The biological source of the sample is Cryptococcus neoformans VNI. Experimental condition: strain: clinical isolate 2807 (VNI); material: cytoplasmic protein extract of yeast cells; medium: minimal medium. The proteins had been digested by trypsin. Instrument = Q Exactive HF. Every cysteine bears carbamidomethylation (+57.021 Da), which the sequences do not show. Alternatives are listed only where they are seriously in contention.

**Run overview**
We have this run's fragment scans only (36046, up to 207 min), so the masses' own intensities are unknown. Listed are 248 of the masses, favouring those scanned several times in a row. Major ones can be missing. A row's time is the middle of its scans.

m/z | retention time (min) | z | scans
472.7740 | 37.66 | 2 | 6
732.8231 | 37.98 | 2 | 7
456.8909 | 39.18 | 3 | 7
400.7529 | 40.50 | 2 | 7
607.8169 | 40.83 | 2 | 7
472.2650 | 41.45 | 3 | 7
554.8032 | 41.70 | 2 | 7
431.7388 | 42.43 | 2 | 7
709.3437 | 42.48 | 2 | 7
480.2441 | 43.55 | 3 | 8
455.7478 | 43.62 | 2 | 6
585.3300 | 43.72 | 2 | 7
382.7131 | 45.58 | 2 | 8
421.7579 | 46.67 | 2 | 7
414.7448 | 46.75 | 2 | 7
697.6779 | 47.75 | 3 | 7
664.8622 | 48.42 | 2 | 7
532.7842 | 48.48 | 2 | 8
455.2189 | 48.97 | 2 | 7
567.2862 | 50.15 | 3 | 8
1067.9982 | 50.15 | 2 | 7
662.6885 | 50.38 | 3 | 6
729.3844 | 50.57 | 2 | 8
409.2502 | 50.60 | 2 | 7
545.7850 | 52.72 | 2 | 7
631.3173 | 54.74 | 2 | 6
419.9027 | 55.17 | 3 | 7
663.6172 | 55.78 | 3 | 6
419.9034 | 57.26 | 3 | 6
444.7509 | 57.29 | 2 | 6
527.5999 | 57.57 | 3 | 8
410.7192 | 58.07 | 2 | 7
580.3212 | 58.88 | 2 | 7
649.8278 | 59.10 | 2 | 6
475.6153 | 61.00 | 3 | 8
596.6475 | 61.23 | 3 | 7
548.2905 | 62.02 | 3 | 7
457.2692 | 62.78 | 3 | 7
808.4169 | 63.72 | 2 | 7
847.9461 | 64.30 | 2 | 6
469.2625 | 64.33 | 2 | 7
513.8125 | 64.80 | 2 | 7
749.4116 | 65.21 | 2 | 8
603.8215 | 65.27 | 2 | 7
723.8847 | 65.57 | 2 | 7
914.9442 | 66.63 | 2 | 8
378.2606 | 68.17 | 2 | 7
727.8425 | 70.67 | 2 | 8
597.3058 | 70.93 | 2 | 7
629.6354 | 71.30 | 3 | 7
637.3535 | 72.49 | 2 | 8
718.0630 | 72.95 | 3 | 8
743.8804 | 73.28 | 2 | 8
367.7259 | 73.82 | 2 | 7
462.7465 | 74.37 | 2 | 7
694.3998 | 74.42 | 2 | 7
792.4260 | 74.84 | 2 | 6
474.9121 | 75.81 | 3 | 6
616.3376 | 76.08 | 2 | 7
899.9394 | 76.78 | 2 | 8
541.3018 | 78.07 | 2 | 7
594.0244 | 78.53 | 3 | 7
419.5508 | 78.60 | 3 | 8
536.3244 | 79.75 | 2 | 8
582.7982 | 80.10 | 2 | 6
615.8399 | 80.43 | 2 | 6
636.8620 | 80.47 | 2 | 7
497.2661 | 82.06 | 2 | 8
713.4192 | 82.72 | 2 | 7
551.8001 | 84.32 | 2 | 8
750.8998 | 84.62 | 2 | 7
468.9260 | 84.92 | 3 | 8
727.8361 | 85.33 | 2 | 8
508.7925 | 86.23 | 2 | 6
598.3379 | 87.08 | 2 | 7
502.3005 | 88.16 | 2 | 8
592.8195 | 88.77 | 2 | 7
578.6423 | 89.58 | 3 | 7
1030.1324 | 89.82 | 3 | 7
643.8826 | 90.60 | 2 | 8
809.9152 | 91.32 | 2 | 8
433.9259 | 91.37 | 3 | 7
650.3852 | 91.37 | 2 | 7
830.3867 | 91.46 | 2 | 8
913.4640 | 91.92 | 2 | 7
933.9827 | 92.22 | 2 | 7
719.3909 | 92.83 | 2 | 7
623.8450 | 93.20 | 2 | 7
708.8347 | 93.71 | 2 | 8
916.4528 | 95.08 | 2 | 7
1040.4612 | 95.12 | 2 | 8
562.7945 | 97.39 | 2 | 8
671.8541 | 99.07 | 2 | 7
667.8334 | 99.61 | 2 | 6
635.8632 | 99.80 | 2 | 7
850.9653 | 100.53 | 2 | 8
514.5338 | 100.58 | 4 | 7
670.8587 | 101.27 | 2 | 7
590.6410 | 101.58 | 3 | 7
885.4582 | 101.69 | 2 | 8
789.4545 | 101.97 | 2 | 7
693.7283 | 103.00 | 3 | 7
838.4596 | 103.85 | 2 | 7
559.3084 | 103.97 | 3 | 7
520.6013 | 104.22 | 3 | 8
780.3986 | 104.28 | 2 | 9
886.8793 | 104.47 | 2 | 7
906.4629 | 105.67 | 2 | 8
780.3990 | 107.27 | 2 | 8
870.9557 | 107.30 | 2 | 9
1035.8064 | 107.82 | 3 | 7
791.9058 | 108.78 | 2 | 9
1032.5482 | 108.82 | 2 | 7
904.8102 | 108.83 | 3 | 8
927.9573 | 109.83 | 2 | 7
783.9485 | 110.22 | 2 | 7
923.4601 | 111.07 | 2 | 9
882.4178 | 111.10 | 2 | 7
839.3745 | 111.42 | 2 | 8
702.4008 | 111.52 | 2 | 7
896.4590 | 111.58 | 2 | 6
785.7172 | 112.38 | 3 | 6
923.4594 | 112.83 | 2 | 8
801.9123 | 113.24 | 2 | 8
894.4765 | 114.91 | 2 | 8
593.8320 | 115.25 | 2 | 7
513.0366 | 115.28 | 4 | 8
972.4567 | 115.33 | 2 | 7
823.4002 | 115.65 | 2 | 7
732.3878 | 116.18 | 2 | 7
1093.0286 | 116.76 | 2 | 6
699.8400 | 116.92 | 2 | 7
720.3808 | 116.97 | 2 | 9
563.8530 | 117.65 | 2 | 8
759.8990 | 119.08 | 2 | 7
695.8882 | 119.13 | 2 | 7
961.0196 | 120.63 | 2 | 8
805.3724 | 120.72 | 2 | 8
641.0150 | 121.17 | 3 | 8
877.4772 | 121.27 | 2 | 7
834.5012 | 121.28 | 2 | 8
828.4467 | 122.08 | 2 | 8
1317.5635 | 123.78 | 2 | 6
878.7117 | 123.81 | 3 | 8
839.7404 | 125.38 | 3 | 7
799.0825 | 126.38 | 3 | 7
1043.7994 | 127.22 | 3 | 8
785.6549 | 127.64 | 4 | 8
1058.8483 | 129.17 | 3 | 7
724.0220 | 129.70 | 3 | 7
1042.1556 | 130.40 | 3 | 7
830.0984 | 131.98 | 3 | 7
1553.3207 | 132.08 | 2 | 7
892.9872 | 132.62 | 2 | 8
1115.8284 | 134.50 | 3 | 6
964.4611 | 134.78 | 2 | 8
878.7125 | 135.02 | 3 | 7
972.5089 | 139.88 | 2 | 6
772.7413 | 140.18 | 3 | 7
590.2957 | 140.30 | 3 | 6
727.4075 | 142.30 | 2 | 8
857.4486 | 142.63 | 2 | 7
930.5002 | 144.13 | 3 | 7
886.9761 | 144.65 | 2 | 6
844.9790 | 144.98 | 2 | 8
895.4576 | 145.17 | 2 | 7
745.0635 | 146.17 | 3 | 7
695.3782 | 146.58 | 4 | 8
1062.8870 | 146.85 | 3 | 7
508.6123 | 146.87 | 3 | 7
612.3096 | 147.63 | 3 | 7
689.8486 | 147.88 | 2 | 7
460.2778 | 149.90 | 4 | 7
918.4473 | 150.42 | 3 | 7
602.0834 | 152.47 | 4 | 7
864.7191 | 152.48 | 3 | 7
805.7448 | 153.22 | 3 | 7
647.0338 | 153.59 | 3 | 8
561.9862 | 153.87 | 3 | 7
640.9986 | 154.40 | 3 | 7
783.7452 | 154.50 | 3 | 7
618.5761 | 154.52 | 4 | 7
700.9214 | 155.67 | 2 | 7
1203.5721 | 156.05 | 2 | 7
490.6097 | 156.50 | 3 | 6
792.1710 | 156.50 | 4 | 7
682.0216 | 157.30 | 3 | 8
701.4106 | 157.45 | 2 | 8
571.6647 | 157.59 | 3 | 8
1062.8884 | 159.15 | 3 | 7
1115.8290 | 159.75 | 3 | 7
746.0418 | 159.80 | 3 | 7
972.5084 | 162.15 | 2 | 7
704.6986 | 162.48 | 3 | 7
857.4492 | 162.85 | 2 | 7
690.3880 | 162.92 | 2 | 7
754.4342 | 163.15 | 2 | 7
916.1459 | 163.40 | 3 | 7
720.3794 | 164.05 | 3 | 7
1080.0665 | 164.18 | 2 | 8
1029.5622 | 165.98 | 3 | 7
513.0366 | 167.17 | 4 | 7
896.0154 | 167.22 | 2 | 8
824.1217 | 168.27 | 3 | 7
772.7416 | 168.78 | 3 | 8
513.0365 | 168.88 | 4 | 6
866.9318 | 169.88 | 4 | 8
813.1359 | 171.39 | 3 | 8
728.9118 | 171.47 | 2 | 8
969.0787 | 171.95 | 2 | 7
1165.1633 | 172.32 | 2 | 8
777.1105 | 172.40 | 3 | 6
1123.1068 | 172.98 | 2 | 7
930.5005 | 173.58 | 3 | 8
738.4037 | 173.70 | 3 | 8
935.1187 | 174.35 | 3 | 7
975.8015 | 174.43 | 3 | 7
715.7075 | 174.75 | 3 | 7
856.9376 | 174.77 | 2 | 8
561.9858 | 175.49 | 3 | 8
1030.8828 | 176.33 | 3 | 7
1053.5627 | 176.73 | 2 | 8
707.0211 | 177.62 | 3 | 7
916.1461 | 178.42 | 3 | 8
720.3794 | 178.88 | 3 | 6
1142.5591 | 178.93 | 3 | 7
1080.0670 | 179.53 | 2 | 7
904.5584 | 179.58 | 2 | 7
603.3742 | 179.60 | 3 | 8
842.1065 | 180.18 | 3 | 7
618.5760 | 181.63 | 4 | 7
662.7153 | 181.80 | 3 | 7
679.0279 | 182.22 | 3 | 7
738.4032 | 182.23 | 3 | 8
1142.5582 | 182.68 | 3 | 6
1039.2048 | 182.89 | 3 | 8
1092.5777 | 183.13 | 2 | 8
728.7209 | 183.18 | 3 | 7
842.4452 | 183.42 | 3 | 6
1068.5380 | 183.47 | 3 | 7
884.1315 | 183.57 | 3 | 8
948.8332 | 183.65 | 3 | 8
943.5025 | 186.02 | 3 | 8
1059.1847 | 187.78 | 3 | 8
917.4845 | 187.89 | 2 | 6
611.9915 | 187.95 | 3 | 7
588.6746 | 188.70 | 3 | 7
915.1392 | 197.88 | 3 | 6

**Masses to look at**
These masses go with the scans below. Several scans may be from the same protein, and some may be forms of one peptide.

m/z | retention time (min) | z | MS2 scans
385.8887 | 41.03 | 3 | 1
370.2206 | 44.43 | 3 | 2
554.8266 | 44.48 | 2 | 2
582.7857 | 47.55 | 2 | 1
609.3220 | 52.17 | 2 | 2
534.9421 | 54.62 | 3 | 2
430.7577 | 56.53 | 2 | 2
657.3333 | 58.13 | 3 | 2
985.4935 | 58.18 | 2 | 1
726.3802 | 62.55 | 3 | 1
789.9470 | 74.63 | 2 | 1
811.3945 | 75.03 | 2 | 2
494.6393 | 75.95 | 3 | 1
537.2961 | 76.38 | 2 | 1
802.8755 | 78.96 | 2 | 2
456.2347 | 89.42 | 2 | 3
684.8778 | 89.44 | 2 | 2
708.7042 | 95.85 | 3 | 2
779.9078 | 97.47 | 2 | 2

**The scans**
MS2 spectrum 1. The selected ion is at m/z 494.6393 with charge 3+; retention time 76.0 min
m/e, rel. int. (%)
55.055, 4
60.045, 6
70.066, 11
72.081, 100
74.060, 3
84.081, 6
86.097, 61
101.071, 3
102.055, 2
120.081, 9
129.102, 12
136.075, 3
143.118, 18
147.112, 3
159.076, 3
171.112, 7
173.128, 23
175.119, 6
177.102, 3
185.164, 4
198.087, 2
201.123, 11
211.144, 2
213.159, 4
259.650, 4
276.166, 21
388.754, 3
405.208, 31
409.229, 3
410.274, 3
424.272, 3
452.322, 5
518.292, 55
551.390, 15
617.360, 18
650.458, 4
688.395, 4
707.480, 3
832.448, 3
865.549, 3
Peak labels: 72.08 = imm(V); 86.10 = imm(L/I); 518.29 = y4; 405.21 = y3; 276.17 = y2; 617.36 = y5; 143.12 = internal AV-CO; 551.39 = b5; 70.07 = imm(P); 171.11 = internal AV; 84.08 = imm(K-NH3); 175.12 = y1; 60.05 = imm(S); 452.32 = b4; 259.65 = y4^2+; 688.40 = y6; 185.16 = internal IV-CO; 213.16 = internal IV; 650.46 = b6; 159.08 = internal SA; 707.48 = b7; 832.45 = y8; 865.55 = b9; 74.06 = imm(T); 424.27 = b9-H2O^2+; 388.75 = b8-H2O^2+; 102.06 = imm(E); 211.14 = internal PL
Candidate: KPLIVVGSAVLETR, 99%

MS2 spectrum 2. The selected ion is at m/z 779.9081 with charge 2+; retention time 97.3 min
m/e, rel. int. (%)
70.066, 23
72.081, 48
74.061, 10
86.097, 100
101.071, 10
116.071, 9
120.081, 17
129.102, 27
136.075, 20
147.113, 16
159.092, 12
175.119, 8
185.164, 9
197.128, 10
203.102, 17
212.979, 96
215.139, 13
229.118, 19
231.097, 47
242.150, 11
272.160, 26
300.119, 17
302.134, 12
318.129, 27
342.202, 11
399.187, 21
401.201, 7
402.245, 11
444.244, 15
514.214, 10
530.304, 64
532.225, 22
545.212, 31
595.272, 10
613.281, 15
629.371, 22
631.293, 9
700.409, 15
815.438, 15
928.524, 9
Peak labels: 86.10 = imm(L/I); 530.30 = y5; 72.08 = imm(V); 231.10 = b2; 318.13 = b3; 629.37 = y6; 532.23 = b5; 399.19 = b4-H2O; 229.12 = internal LD; 300.12 = b3-H2O; 203.10 = a2; 815.44 = y8; 613.28 = b6-H2O; 700.41 = y7; 302.13 = internal SVD; 402.25 = y3; 514.21 = b5-H2O; 74.06 = a1; 928.52 = y9; 631.29 = b6; 175.12 = y1; 401.20 = internal SVDV
Candidate: TESVDVLDAVGANIR, 99%

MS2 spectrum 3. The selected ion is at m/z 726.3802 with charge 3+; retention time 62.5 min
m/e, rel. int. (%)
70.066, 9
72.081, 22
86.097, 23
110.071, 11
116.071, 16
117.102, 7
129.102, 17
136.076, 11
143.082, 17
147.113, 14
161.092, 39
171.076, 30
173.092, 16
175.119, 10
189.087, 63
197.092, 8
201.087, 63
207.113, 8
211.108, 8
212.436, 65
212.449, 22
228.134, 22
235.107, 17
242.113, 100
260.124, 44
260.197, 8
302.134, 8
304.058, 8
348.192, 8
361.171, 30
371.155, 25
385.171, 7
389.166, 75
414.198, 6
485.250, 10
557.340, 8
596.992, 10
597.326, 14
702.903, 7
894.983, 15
Peak labels: 242.11 = b3-H2O; 389.17 = b4; 189.09 = b2; 201.09 = internal AE; 260.12 = b3; 161.09 = a2; 171.08 = b2-H2O; 361.17 = a4; 371.16 = b4-H2O; 86.10 = imm(L/I); 173.09 = internal TA; 894.98 = y15^2+; 136.08 = imm(Y); 175.12 = y1; 485.25 = y3; 70.07 = imm(P); 302.13 = internal TAE; 385.17 = internal AEPS; 702.90 = y11^2+
Candidate: STAEPSAEPLKKPIQDFYR, 90%

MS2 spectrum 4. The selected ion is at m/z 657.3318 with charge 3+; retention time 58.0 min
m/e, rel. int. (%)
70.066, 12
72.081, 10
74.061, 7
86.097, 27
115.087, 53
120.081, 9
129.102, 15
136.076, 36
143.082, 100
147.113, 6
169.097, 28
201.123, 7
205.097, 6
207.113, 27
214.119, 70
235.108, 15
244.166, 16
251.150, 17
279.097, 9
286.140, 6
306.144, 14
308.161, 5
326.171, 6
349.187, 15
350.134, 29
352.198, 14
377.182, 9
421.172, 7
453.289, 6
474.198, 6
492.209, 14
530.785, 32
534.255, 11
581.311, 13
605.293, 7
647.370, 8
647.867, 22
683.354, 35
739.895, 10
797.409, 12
Peak labels: 143.08 = b2; 214.12 = b3; 115.09 = a2; 136.08 = imm(Y); 683.35 = y14^2+; 530.79 = y11^2+; 350.13 = internal AYD; 86.10 = imm(L/I); 207.11 = internal AY-CO; 244.17 = y2; 235.11 = internal AY; 349.19 = a4; 129.10 = y1-H2O; 492.21 = b5; 306.14 = internal AAY; 581.31 = y12^2+; 70.07 = imm(P); 797.41 = y16^2+; 739.90 = y15^2+; 279.10 = internal YD; 120.08 = imm(F); 377.18 = b4; 647.37 = y6; 421.17 = internal AAYD; 74.06 = y1^2+; 605.29 = b6; 147.11 = y1; 205.10 = internal GF; 286.14 = internal DIG; 474.20 = b5-H2O
Candidate: AAAYDIGFTPSASASSTKPK, 99%

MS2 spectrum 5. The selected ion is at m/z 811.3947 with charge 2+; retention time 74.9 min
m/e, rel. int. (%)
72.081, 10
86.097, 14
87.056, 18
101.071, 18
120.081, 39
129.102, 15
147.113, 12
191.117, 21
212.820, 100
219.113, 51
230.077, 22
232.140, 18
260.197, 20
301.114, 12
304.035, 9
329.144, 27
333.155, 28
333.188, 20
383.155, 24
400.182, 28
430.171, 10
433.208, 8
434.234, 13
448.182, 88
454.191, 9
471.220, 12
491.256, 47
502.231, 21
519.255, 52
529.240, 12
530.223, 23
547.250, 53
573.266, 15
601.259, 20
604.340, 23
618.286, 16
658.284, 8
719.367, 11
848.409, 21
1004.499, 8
Peak labels: 448.18 = b4; 547.25 = b5; 519.26 = a5; 219.11 = b2; 491.26 = y5; 120.08 = imm(F); 333.16 = b3; 400.18 = internal ANDV; 329.14 = internal NDV; 604.34 = y6; 530.22 = b5-NH3; 230.08 = internal ND; 191.12 = a2; 848.41 = y8; 601.26 = b6-NH3; 333.19 = y3; 232.14 = y2; 87.06 = imm(N); 618.29 = b6; 86.10 = imm(L/I); 434.23 = y4; 301.11 = internal AND; 529.24 = b5-H2O; 719.37 = y7; 430.17 = b4-H2O; 72.08 = imm(V); 1004.50 = y10; 658.28 = b7-NH3
Candidate: FANDVAGVEDLGTTGR, 99%

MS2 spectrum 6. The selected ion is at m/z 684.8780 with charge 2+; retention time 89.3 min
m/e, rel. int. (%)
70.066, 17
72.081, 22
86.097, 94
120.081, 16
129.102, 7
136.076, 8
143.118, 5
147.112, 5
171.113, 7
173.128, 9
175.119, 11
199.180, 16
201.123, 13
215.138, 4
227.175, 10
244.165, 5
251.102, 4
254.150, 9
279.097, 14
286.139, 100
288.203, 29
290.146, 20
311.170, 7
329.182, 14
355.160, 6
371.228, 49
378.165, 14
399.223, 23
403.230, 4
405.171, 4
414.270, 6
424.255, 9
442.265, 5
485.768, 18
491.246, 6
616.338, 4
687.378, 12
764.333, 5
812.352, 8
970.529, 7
Peak labels: 286.14 = b3; 86.10 = imm(L/I); 371.23 = a4; 288.20 = y2; 399.22 = b4; 72.08 = imm(V); 485.77 = y9^2+; 70.07 = imm(P); 687.38 = y6; 175.12 = y1; 171.11 = b2; 970.53 = y9; 143.12 = a2; 616.34 = y5; 403.23 = y3
Candidate: LGDLPSVANVDIR, 99%

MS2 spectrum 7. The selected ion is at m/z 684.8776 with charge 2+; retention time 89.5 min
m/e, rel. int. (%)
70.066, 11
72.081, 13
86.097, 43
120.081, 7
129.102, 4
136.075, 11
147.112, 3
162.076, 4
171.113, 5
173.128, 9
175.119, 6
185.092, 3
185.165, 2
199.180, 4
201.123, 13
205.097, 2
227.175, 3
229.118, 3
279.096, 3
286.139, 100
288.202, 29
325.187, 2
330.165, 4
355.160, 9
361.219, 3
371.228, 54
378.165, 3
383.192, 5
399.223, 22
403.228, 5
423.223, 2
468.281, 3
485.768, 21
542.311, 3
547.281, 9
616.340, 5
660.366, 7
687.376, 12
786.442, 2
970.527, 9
The same precursor as scan 6 and at about the same time. Shared peaks include scan 6's b4, y1, y2, y3, y5, y6, y9 and y9^2+.
Peak labels: 286.14 = b3; 371.23 = a4; 86.10 = imm(L/I); 288.20 = y2; 399.22 = b4; 485.77 = y9^2+; 72.08 = imm(V); 201.12 = internal DL-CO; 687.38 = y6; 70.07 = imm(P); 970.53 = y9; 175.12 = y1; 171.11 = b2; 383.19 = internal GDLP; 616.34 = y5; 403.23 = y3; 185.09 = internal PS; 542.31 = y10^2+; 229.12 = internal DL; 786.44 = y7
Candidate: LGDLPSVANVDIR, 99%

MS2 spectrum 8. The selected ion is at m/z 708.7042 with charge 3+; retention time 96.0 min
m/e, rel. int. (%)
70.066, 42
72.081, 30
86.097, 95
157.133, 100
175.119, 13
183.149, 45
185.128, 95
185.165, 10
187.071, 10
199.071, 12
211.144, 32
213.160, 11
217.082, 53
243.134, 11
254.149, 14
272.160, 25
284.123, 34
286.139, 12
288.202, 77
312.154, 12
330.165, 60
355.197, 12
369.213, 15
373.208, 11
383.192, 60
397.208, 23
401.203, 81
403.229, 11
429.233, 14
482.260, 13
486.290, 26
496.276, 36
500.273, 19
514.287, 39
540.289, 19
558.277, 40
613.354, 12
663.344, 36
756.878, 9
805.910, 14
Peak labels: 157.13 = a2; 185.13 = b2; 86.10 = imm(L/I); 401.20 = b4; 288.20 = y2; 330.17 = internal LSE; 383.19 = b4-H2O; 217.08 = internal SE; 183.15 = internal PL-CO; 70.07 = imm(P); 558.28 = y9^2+; 514.29 = b5; 496.28 = b5-H2O; 663.34 = y11^2+; 284.12 = internal GEP; 211.14 = internal PL; 72.08 = imm(V); 486.29 = a5; 272.16 = b3; 397.21 = internal GEPL; 540.29 = y4; 429.23 = internal SEIV; 805.91 = y14^2+; 254.15 = b3-H2O; 175.12 = y1; 613.35 = b6; 286.14 = internal VGE; 199.07 = internal SE-H2O; 312.15 = internal LSE-H2O; 403.23 = y3; 213.16 = internal IV; 243.13 = internal EI; 373.21 = a4; 185.17 = internal IV-CO; 187.07 = internal GE
Candidate: ALSEIVGEPLPYDTVHDLR, 99%

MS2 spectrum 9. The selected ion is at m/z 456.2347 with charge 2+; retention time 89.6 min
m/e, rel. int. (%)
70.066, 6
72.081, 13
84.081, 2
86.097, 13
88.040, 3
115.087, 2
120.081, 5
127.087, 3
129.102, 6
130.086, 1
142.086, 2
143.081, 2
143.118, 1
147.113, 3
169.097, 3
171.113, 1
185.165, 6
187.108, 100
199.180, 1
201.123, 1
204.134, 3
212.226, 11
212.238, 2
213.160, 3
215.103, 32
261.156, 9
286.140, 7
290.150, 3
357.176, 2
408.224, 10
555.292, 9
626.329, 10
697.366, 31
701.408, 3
Peak labels: 187.11 = a2; 215.10 = b2; 697.37 = y7; 72.08 = imm(V); 626.33 = y6; 408.22 = y4; 555.29 = y5; 261.16 = y3; 286.14 = b3; 129.10 = y1-H2O; 120.08 = imm(F); 88.04 = a1; 290.15 = internal AAF; 147.11 = y1; 204.13 = y2; 115.09 = internal AA-CO; 84.08 = imm(K-NH3); 357.18 = b4; 143.08 = internal AA; 130.09 = y1-NH3; 143.12 = internal VA-CO; 171.11 = internal VA
Candidate: DVAAFFGGK, 99%

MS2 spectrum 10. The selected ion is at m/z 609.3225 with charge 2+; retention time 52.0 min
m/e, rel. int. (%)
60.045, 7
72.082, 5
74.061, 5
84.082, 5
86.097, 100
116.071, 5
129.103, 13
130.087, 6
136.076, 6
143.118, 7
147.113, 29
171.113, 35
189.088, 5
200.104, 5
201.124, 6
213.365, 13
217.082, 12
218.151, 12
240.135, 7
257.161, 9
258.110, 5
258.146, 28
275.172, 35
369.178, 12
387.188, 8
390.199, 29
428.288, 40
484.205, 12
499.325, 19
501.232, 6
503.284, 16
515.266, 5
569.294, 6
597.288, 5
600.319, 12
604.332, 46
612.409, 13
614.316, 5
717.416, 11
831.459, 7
Peak labels: 86.10 = imm(L/I); 604.33 = y5; 275.17 = y2; 171.11 = b2; 147.11 = y1; 390.20 = y3; 258.15 = b3; 503.28 = y4; 129.10 = y1-H2O; 369.18 = b4-H2O; 600.32 = prec-H2O^2+; 217.08 = internal SE; 484.21 = b5-NH3; 717.42 = y6; 257.16 = y2-H2O; 387.19 = b4; 831.46 = y7; 143.12 = a2; 240.14 = b3-H2O; 60.05 = imm(S); 130.09 = y1-NH3; 501.23 = b5; 597.29 = b6-NH3; 189.09 = internal SE-CO; 515.27 = y9-H2O^2+; 614.32 = b6; 84.08 = imm(K-NH3); 74.06 = imm(T)
Candidate: LGSENLTLDQK, 99%

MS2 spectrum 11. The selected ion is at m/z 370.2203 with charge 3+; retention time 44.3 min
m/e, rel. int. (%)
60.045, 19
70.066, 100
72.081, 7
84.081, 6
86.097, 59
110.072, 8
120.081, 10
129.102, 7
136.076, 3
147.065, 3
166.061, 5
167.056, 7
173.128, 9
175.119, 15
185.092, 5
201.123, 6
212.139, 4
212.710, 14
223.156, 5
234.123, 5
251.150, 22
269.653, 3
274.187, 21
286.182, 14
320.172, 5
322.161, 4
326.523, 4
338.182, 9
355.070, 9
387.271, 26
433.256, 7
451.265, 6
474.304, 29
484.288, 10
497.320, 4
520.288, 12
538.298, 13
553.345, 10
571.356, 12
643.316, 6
Peak labels: 70.07 = imm(P); 86.10 = imm(L/I); 474.30 = y4; 387.27 = y3; 251.15 = b2; 274.19 = y2; 60.05 = imm(S); 175.12 = y1; 286.18 = y5^2+; 538.30 = b5; 520.29 = b5-H2O; 571.36 = y5; 553.35 = y5-H2O; 338.18 = b3; 173.13 = internal SI-CO; 110.07 = imm(H); 433.26 = b4-H2O; 72.08 = imm(V); 451.27 = b4; 201.12 = internal SI; 320.17 = b3-H2O; 185.09 = internal SP; 223.16 = a2; 269.65 = b5^2+
Candidate: LHSISPSLVR, 99%

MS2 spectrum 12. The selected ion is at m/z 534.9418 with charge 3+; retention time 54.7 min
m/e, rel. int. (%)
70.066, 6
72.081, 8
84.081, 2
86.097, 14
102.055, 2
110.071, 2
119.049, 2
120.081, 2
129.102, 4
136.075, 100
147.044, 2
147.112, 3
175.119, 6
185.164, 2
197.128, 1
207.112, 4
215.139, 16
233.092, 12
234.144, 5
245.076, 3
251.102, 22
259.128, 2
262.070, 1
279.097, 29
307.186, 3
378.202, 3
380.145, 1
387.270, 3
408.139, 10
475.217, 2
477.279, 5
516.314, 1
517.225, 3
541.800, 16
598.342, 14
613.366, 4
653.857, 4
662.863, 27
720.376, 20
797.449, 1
Peak labels: 136.08 = imm(Y); 279.10 = b2; 662.86 = y11^2+; 251.10 = a2; 720.38 = y12^2+; 541.80 = y9^2+; 86.10 = imm(L/I); 598.34 = y10^2+; 408.14 = b3; 72.08 = imm(V); 70.07 = imm(P); 175.12 = y1; 477.28 = y8^2+; 653.86 = y11-H2O^2+; 613.37 = y5; 307.19 = y5^2+; 245.08 = internal DE; 387.27 = y3; 102.06 = imm(E); 797.45 = y7; 516.31 = y4; 380.15 = a3
Candidate: YDEIERPSPEVIR, 99%

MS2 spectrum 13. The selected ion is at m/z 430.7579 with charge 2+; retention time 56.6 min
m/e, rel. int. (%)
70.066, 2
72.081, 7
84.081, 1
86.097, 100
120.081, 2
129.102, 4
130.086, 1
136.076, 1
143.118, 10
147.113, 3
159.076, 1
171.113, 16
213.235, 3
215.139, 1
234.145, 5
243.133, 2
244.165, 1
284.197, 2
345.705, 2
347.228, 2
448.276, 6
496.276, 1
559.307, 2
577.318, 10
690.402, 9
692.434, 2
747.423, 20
Peak labels: 86.10 = imm(L/I); 747.42 = y7; 171.11 = b2; 577.32 = y5; 143.12 = a2; 690.40 = y6; 448.28 = y4; 234.15 = y2; 129.10 = y1-H2O; 147.11 = y1; 345.71 = y6^2+; 284.20 = b3; 347.23 = y3; 243.13 = internal LE; 559.31 = y5-H2O; 84.08 = imm(K-NH3); 215.14 = internal TL; 130.09 = y1-NH3; 496.28 = b5-H2O
Candidate: LGLETLSK, 99%

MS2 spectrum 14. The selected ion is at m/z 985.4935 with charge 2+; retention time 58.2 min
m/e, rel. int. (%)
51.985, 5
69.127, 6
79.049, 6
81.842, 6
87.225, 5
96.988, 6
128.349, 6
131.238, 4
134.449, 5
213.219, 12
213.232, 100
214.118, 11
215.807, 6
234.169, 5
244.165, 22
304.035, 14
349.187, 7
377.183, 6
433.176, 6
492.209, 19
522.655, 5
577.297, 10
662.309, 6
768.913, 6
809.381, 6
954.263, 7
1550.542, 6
The same neutral mass as scan 4, in a different charge state and at about the same time. Shared peaks include scan 4's b3, b4, b5 and y2.
Peak labels: 244.17 = y2; 492.21 = b5; 214.12 = b3; 349.19 = a4; 662.31 = b7; 377.18 = b4; 809.38 = b8
Candidate: AAAYDIGFTPSASASSTKPK, 90%

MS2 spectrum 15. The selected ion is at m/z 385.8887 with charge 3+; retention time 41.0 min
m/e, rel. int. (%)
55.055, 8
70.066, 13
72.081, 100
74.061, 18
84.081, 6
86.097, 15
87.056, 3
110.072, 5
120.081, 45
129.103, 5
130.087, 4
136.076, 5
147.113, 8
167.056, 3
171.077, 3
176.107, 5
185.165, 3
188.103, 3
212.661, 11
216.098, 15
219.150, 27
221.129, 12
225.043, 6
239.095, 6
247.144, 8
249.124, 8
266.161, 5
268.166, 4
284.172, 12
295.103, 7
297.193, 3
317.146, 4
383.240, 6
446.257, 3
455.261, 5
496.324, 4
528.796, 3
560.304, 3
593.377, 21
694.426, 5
Peak labels: 72.08 = imm(V); 120.08 = imm(F); 219.15 = a2; 593.38 = y5; 74.06 = y1^2+; 86.10 = imm(L/I); 216.10 = internal TN; 70.07 = imm(P); 221.13 = internal FT-CO; 284.17 = y2; 247.14 = b2; 147.11 = y1; 249.12 = internal FT; 383.24 = y3; 84.08 = imm(K-NH3); 129.10 = y1-H2O; 694.43 = y6; 266.16 = y2-H2O; 110.07 = imm(H); 455.26 = y8^2+; 496.32 = y4; 317.15 = internal TNT; 130.09 = y1-NH3; 446.26 = y8-H2O^2+; 188.10 = internal TN-CO; 528.80 = y9^2+; 87.06 = imm(N); 297.19 = y5^2+
Candidate: VFTNTPLVHK, 99%

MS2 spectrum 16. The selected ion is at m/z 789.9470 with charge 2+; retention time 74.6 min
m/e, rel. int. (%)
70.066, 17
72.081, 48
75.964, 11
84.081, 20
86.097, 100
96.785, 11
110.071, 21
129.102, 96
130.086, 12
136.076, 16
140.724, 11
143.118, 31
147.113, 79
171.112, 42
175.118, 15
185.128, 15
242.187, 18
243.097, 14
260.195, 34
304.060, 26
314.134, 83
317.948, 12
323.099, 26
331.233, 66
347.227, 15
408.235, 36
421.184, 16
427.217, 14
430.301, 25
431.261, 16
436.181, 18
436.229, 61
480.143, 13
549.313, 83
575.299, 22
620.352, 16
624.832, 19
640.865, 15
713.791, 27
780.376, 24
Peak labels: 86.10 = imm(L/I); 129.10 = y1-H2O; 549.31 = b6; 147.11 = y1; 331.23 = y3; 436.23 = b5; 72.08 = imm(V); 171.11 = b2; 408.24 = a5; 260.20 = y2; 143.12 = a2; 430.30 = y4; 575.30 = b12^2+; 110.07 = imm(H); 84.08 = imm(K-NH3); 624.83 = b13^2+; 242.19 = y2-H2O; 620.35 = b7; 640.87 = y12^2+; 185.13 = internal LA; 130.09 = y1-NH3
Candidate: AVAGHLADTEALVALK, 99%

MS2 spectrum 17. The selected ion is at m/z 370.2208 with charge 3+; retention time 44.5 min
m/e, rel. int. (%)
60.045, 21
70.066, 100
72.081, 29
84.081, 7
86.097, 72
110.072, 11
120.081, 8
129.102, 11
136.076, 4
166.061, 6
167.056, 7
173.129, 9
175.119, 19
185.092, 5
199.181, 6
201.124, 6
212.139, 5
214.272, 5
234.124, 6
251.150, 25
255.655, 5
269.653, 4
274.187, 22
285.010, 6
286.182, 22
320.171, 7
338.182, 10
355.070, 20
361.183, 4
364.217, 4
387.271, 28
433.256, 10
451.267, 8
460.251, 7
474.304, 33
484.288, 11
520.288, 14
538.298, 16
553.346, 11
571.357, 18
Same precursor as scan 11 and at about the same time. Shared peaks include that scan's b5, b5^2+, y1, y2, y3, y4, y5 and y5^2+.
Peak labels: 70.07 = imm(P); 86.10 = imm(L/I); 474.30 = y4; 72.08 = imm(V); 387.27 = y3; 251.15 = b2; 286.18 = y5^2+; 274.19 = y2; 60.05 = imm(S); 175.12 = y1; 571.36 = y5; 538.30 = b5; 520.29 = b5-H2O; 553.35 = y5-H2O; 110.07 = imm(H); 338.18 = b3; 433.26 = b4-H2O; 173.13 = internal SI-CO; 451.27 = b4; 320.17 = b3-H2O; 201.12 = internal SI; 185.09 = internal SP; 364.22 = prec-H2O^3+; 269.65 = b5^2+
Candidate: LHSISPSLVR, 99%

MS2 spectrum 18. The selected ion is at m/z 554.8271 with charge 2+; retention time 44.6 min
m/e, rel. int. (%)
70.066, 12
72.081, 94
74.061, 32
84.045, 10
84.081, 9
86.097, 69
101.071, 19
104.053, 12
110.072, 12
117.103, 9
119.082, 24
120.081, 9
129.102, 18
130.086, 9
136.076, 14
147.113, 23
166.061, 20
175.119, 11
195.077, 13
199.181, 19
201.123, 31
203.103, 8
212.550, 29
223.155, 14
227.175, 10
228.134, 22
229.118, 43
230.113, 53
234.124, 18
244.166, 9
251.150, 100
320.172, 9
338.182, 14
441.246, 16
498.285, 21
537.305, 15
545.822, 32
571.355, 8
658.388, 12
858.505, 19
Same neutral mass as scan 11, at another charge and at about the same time. The peaks in common include scan 11's b2, b3, y1 and y5.
Peak labels: 251.15 = b2; 72.08 = imm(V); 86.10 = imm(L/I); 545.82 = prec-H2O^2+; 201.12 = internal SI; 498.29 = y9^2+; 858.51 = y8; 338.18 = b3; 223.16 = a2; 110.07 = imm(H); 658.39 = y6; 70.07 = imm(P); 175.12 = y1; 320.17 = b3-H2O; 571.36 = y5
Candidate: LHSISPSLVR, 99%

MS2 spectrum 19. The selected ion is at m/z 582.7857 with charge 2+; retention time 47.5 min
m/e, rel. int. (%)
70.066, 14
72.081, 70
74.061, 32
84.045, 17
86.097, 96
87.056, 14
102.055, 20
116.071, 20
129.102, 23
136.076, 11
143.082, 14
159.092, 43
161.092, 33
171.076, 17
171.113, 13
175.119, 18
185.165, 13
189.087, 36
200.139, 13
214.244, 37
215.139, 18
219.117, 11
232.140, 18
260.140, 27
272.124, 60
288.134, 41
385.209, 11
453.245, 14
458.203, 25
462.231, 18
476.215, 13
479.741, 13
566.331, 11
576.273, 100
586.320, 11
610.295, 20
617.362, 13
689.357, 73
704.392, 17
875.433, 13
Peak labels: 576.27 = y5; 86.10 = imm(L/I); 689.36 = y6; 272.12 = b3-H2O; 159.09 = imm(W); 288.13 = internal TW; 189.09 = b2; 161.09 = a2; 74.06 = imm(T); 260.14 = internal TW-CO; 458.20 = b4-H2O; 102.06 = imm(E); 175.12 = y1; 232.14 = y2; 462.23 = y4; 171.08 = b2-H2O; 84.05 = imm(E-H2O); 87.06 = imm(N); 479.74 = y8-H2O^2+; 476.22 = b4; 875.43 = y7
Candidate: STTWINTEGR, 99%

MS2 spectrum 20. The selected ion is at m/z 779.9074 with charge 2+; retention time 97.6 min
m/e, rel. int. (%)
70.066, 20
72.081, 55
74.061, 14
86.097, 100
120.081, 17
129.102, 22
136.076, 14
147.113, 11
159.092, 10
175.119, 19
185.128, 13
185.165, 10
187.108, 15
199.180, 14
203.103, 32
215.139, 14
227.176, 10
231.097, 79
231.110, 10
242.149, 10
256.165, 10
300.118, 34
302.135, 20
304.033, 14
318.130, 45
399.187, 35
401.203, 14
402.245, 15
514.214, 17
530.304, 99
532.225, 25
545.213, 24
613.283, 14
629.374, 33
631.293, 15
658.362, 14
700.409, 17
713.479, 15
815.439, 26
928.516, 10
Same precursor as scan 2 and at about the same time. The peaks in common include that scan's b6, y1, y3, y5, y6, y7, y8 and y9.
Peak labels: 86.10 = imm(L/I); 530.30 = y5; 231.10 = b2; 72.08 = imm(V); 318.13 = b3; 399.19 = b4-H2O; 300.12 = b3-H2O; 629.37 = y6; 203.10 = a2; 815.44 = y8; 532.23 = b5; 302.14 = internal SVD; 175.12 = y1; 700.41 = y7; 514.21 = b5-H2O; 631.29 = b6; 187.11 = internal SV; 402.25 = y3; 613.28 = b6-H2O; 74.06 = a1; 401.20 = internal SVDV; 928.52 = y9
Candidate: TESVDVLDAVGANIR, 99%

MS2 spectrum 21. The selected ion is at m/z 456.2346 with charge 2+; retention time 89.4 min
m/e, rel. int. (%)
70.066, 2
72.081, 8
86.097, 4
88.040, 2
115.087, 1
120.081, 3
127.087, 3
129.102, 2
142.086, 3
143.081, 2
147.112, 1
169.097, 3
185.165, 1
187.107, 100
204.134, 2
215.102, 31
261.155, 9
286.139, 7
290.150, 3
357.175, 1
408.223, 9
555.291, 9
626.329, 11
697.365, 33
The same precursor as scan 9 and at about the same time. The peaks in common include that scan's b4, y1, y2, y3, y4, y5, y6 and y7.
Peak labels: 187.11 = a2; 697.37 = y7; 215.10 = b2; 626.33 = y6; 555.29 = y5; 261.16 = y3; 408.22 = y4; 72.08 = imm(V); 286.14 = b3; 120.08 = imm(F); 290.15 = internal AAF; 204.13 = y2; 143.08 = internal AA; 129.10 = y1-H2O; 88.04 = a1; 115.09 = internal AA-CO; 357.18 = b4; 147.11 = y1
Candidate: DVAAFFGGK, 99%

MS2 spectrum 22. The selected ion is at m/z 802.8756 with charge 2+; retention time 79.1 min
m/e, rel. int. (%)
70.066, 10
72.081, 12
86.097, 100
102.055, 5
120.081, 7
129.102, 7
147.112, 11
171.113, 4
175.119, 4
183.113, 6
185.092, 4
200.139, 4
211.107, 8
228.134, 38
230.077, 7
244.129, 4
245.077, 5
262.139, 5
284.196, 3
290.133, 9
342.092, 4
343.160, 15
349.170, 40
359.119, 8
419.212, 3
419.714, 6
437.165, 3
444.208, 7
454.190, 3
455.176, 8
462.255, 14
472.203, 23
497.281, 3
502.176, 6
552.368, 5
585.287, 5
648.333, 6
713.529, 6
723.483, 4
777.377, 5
Peak labels: 86.10 = imm(L/I); 349.17 = y3; 228.13 = b2; 472.20 = b4; 343.16 = b3; 462.26 = y4; 147.11 = y1; 455.18 = b4-NH3; 211.11 = b2-NH3; 359.12 = internal NDE; 230.08 = internal ND; 444.21 = a4; 129.10 = y1-H2O; 648.33 = y5; 585.29 = b5; 777.38 = y6; 102.06 = imm(E); 245.08 = internal DE; 262.14 = y2; 200.14 = a2; 244.13 = y2-H2O; 454.19 = b4-H2O
Candidate: INDEINEEWISDK, 99%

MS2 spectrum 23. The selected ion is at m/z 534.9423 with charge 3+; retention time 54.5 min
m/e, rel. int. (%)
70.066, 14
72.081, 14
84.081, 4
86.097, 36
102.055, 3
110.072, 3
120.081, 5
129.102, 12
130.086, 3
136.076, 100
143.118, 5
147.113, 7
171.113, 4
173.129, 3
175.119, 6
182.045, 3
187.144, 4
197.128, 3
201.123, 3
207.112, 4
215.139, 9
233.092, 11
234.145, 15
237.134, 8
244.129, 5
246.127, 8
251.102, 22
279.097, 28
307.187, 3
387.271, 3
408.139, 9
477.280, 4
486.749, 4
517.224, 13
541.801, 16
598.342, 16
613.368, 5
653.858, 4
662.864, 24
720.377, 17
The same precursor as scan 12 and at about the same time. The peaks in common include that scan's y3, y5, y5^2+, y8^2+, y9^2+, y10^2+, y11^2+ and y12^2+.
Peak labels: 136.08 = imm(Y); 86.10 = imm(L/I); 279.10 = b2; 662.86 = y11^2+; 251.10 = a2; 720.38 = y12^2+; 598.34 = y10^2+; 541.80 = y9^2+; 72.08 = imm(V); 70.07 = imm(P); 408.14 = b3; 175.12 = y1; 613.37 = y5; 477.28 = y8^2+; 653.86 = y11-H2O^2+; 102.06 = imm(E); 307.19 = y5^2+; 387.27 = y3
Candidate: YDEIERPSPEVIR, 99%

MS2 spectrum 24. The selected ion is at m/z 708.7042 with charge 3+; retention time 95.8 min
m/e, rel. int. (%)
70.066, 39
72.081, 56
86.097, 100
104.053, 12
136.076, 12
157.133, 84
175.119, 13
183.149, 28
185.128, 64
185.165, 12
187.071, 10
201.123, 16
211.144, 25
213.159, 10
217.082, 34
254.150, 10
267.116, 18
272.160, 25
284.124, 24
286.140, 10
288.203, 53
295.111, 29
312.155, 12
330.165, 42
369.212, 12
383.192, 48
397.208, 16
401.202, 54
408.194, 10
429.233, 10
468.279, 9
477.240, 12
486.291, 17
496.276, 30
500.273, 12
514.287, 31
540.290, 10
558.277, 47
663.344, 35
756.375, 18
The same precursor as scan 8 and at about the same time. The peaks in common include scan 8's b3, b4, b5, y1, y2, y4, y9^2+ and y11^2+.
Peak labels: 86.10 = imm(L/I); 157.13 = a2; 185.13 = b2; 72.08 = imm(V); 401.20 = b4; 288.20 = y2; 383.19 = b4-H2O; 558.28 = y9^2+; 330.17 = internal LSE; 70.07 = imm(P); 663.34 = y11^2+; 217.08 = internal SE; 514.29 = b5; 496.28 = b5-H2O; 183.15 = internal PL-CO; 211.14 = internal PL; 272.16 = b3; 284.12 = internal GEP; 756.38 = y13^2+; 486.29 = a5; 397.21 = internal GEPL; 201.12 = internal LS; 175.12 = y1; 312.16 = internal LSE-H2O; 185.17 = internal IV-CO; 136.08 = imm(Y); 254.15 = b3-H2O; 213.16 = internal IV; 187.07 = internal GE; 540.29 = y4; 286.14 = internal VGE; 429.23 = internal SEIV
Candidate: ALSEIVGEPLPYDTVHDLR, 99%

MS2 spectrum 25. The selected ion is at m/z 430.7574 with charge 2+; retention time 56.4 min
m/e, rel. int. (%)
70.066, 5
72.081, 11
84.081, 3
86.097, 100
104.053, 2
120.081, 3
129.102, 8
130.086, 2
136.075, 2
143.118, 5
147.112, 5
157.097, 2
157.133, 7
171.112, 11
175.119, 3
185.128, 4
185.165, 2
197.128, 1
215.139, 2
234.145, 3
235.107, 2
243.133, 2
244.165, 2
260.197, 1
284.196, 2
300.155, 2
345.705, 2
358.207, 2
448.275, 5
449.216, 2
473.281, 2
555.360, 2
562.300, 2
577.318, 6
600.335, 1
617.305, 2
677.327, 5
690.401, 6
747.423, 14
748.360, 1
The same precursor as scan 13 and at about the same time. Shared peaks include that scan's b3, y1, y2, y4, y5, y6, y6^2+ and y7.
Peak labels: 86.10 = imm(L/I); 747.42 = y7; 171.11 = b2; 129.10 = y1-H2O; 577.32 = y5; 690.40 = y6; 143.12 = a2; 147.11 = y1; 448.28 = y4; 234.15 = y2; 84.08 = imm(K-NH3); 130.09 = y1-NH3; 300.16 = internal GLE; 215.14 = internal TL; 284.20 = b3; 243.13 = internal LE; 345.71 = y6^2+; 197.13 = internal TL-H2O
Candidate: LGLETLSK, 99%

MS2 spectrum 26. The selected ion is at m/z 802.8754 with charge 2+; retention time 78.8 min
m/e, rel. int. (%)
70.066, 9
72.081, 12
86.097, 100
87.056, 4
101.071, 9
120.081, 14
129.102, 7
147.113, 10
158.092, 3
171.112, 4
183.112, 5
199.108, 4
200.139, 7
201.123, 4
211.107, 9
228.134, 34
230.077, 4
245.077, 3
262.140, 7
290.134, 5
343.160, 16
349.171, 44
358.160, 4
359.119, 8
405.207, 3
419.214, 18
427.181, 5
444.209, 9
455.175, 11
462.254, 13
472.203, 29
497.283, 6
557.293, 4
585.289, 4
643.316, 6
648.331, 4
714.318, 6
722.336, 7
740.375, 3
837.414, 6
Same precursor as scan 22 and at about the same time. Recurring here: scan 22's b3, b4, b5, y1, y2, y3, y4 and y5.
Peak labels: 86.10 = imm(L/I); 349.17 = y3; 228.13 = b2; 472.20 = b4; 343.16 = b3; 462.25 = y4; 455.18 = b4-NH3; 147.11 = y1; 211.11 = b2-NH3; 444.21 = a4; 359.12 = internal NDE; 200.14 = a2; 262.14 = y2; 129.10 = y1-H2O; 183.11 = internal IS-H2O; 557.29 = a5; 230.08 = internal ND; 648.33 = y5; 201.12 = internal IS; 358.16 = internal DEI; 585.29 = b5; 87.06 = imm(N); 245.08 = internal DE
Candidate: INDEINEEWISDK, 99%

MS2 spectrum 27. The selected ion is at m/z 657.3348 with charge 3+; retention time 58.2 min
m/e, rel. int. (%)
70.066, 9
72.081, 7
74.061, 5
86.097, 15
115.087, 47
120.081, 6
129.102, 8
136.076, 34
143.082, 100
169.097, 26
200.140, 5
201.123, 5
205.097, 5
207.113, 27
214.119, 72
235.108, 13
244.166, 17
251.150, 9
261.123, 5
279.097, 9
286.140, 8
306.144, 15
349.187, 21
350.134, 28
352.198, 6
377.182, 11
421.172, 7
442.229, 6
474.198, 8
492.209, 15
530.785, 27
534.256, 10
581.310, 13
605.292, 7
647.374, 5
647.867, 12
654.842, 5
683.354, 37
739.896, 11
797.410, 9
Same precursor as scan 4 and at about the same time. The peaks in common include scan 4's y1^2+, y2, y6, y11^2+, y12^2+, y14^2+, y15^2+ and y16^2+.
Peak labels: 143.08 = b2; 214.12 = b3; 115.09 = a2; 683.35 = y14^2+; 136.08 = imm(Y); 350.13 = internal AYD; 530.79 = y11^2+; 207.11 = internal AY-CO; 349.19 = a4; 244.17 = y2; 86.10 = imm(L/I); 492.21 = b5; 306.14 = internal AAY; 581.31 = y12^2+; 235.11 = internal AY; 739.90 = y15^2+; 377.18 = b4; 797.41 = y16^2+; 70.07 = imm(P); 279.10 = internal YD; 129.10 = y1-H2O; 286.14 = internal DIG; 474.20 = b5-H2O; 421.17 = internal AAYD; 605.29 = b6; 120.08 = imm(F); 205.10 = internal GF; 647.37 = y6; 74.06 = y1^2+; 654.84 = y13^2+
Candidate: AAAYDIGFTPSASASSTKPK, 99%

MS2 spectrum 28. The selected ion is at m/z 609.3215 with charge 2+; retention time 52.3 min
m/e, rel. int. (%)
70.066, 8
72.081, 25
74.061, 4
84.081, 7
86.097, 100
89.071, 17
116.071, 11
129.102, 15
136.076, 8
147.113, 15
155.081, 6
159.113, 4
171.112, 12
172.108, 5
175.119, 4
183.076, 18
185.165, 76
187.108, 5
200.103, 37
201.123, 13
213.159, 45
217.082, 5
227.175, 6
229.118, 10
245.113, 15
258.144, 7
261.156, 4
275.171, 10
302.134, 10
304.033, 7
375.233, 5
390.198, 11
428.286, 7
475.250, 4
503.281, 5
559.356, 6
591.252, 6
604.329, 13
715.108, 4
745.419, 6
The same precursor as scan 10 and at about the same time. Recurring here: that scan's b2, b3, y1, y2, y3, y4 and y5.
Peak labels: 86.10 = imm(L/I); 129.10 = y1-H2O; 147.11 = y1; 604.33 = y5; 171.11 = b2; 390.20 = y3; 275.17 = y2; 84.08 = imm(K-NH3); 258.14 = b3; 503.28 = y4; 74.06 = imm(T)
Candidate: LGSENLTLDQK, 99%

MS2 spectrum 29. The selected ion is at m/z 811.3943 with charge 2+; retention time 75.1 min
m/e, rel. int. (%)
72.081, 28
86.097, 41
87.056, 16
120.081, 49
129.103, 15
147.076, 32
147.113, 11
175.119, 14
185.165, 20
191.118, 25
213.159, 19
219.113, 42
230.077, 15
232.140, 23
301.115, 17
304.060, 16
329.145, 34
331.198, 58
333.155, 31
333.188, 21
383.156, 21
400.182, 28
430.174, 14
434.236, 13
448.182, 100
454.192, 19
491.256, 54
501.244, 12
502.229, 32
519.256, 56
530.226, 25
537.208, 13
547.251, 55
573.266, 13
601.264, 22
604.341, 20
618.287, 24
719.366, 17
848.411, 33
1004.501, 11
Same precursor as scan 5 and at about the same time. The peaks in common include scan 5's y2, y3, y4, y5, y6, y7, y8 and y10.
Peak labels: 448.18 = b4; 519.26 = a5; 547.25 = b5; 491.26 = y5; 120.08 = imm(F); 219.11 = b2; 86.10 = imm(L/I); 329.15 = internal NDV; 848.41 = y8; 333.16 = b3; 72.08 = imm(V); 400.18 = internal ANDV; 530.23 = b5-NH3; 191.12 = a2; 618.29 = b6; 232.14 = y2; 601.26 = b6-NH3; 333.19 = y3; 604.34 = y6; 719.37 = y7; 301.12 = internal AND; 87.06 = imm(N); 230.08 = internal ND; 175.12 = y1; 430.17 = b4-H2O; 434.24 = y4; 1004.50 = y10
Candidate: FANDVAGVEDLGTTGR, 99%

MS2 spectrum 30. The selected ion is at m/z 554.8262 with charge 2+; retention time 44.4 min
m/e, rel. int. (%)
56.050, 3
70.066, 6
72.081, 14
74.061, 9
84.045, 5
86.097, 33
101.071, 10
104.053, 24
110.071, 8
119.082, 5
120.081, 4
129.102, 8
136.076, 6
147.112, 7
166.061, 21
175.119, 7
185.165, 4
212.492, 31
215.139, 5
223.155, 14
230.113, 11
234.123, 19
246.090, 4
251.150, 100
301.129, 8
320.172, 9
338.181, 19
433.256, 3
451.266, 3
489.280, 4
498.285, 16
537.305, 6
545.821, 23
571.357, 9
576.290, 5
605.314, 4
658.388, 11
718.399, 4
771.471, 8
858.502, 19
Same neutral mass as scan 11, in a different charge state and at about the same time. The peaks in common include scan 11's b2, b3, b4, y1 and y5.
Peak labels: 251.15 = b2; 86.10 = imm(L/I); 545.82 = prec-H2O^2+; 858.50 = y8; 338.18 = b3; 498.29 = y9^2+; 223.16 = a2; 72.08 = imm(V); 658.39 = y6; 571.36 = y5; 320.17 = b3-H2O; 771.47 = y7; 110.07 = imm(H); 175.12 = y1; 70.07 = imm(P); 489.28 = y9-H2O^2+; 433.26 = b4-H2O; 451.27 = b4
Candidate: LHSISPSLVR, 99%

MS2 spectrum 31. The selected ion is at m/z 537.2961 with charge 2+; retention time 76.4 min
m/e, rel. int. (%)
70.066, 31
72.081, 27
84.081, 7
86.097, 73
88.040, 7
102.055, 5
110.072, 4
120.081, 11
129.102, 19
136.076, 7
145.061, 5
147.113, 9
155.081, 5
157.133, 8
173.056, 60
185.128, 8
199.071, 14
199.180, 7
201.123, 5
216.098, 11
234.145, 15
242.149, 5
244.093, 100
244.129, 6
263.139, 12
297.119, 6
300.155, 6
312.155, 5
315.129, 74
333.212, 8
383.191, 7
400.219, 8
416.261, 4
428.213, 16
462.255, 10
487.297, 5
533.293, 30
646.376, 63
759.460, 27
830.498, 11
Peak labels: 244.09 = b3; 315.13 = b4; 86.10 = imm(L/I); 646.38 = y6; 173.06 = b2; 533.29 = y5; 72.08 = imm(V); 759.46 = y7; 129.10 = y1-H2O; 428.21 = b5; 234.15 = y2; 216.10 = a3; 830.50 = y8; 462.26 = y4; 147.11 = y1; 400.22 = a5; 333.21 = y3; 157.13 = internal AI-CO; 185.13 = internal AI; 88.04 = a1; 84.08 = imm(K-NH3); 297.12 = b4-H2O; 300.16 = internal AEV; 102.06 = imm(E); 145.06 = a2
Candidate: DGAAILAEVSK, 99%

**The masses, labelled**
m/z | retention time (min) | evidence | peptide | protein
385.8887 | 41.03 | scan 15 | VFTNTPLVHK | NADH-ubiquinone oxidoreductase 78 kDa subunit, mitochondrial (J9VFK3)
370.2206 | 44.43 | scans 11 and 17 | LHSISPSLVR | NADH-ubiquinone oxidoreductase 78 kDa subunit, mitochondrial (J9VFK3)
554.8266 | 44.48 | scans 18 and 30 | LHSISPSLVR | NADH-ubiquinone oxidoreductase 78 kDa subunit, mitochondrial (J9VFK3)
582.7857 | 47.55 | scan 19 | STTWINTEGR | NADH-ubiquinone oxidoreductase 78 kDa subunit, mitochondrial (J9VFK3)
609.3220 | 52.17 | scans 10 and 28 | LGSENLTLDQK | NADH-ubiquinone oxidoreductase 78 kDa subunit, mitochondrial (J9VFK3)
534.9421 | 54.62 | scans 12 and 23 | YDEIERPSPEVIR | NADH-ubiquinone oxidoreductase 78 kDa subunit, mitochondrial (J9VFK3)
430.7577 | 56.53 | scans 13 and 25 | LGLETLSK | NADH-ubiquinone oxidoreductase 78 kDa subunit, mitochondrial (J9VFK3)
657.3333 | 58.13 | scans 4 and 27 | AAAYDIGFTPSASASSTKPK | NADH-ubiquinone oxidoreductase 78 kDa subunit, mitochondrial (J9VFK3)
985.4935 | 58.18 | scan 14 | AAAYDIGFTPSASASSTKPK | NADH-ubiquinone oxidoreductase 78 kDa subunit, mitochondrial (J9VFK3)
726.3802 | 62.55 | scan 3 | STAEPSAEPLKKPIQDFYR | NADH-ubiquinone oxidoreductase 78 kDa subunit, mitochondrial (J9VFK3)
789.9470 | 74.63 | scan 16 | AVAGHLADTEALVALK | NADH-ubiquinone oxidoreductase 78 kDa subunit, mitochondrial (J9VFK3)
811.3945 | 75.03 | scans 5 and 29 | FANDVAGVEDLGTTGR | NADH-ubiquinone oxidoreductase 78 kDa subunit, mitochondrial (J9VFK3)
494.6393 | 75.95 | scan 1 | KPLIVVGSAVLETR | NADH-ubiquinone oxidoreductase 78 kDa subunit, mitochondrial (J9VFK3)
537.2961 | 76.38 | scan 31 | DGAAILAEVSK | NADH-ubiquinone oxidoreductase 78 kDa subunit, mitochondrial (J9VFK3)
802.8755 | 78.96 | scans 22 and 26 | INDEINEEWISDK | NADH-ubiquinone oxidoreductase 78 kDa subunit, mitochondrial (J9VFK3)
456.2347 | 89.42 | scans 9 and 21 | DVAAFFGGK | NADH-ubiquinone oxidoreductase 78 kDa subunit, mitochondrial (J9VFK3)
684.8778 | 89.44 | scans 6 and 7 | LGDLPSVANVDIR | NADH-ubiquinone oxidoreductase 78 kDa subunit, mitochondrial (J9VFK3)
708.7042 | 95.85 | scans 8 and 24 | ALSEIVGEPLPYDTVHDLR | NADH-ubiquinone oxidoreductase 78 kDa subunit, mitochondrial (J9VFK3)
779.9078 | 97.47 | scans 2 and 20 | TESVDVLDAVGANIR | NADH-ubiquinone oxidoreductase 78 kDa subunit, mitochondrial (J9VFK3)

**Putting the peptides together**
- Scans 1, 2, 3, 4, 5, 6, 7, 8, 9, 10, 11, 12, 13, 14, 15, 16, 17, 18, 19, 20, 21, 22, 23, 24, 25, 26, 27, 28, 29, 30 and 31: 17 peptides of NADH-ubiquinone oxidoreductase 78 kDa subunit, mitochondrial (CNAG_03629, J9VFK3). These scans cover residues 103-112, 188-203, 251-265, 280-292, 344-359, 365-388, 457-465, 479-503, 530-549, 597-606, 629-647 and 650-699 of its 737 residues.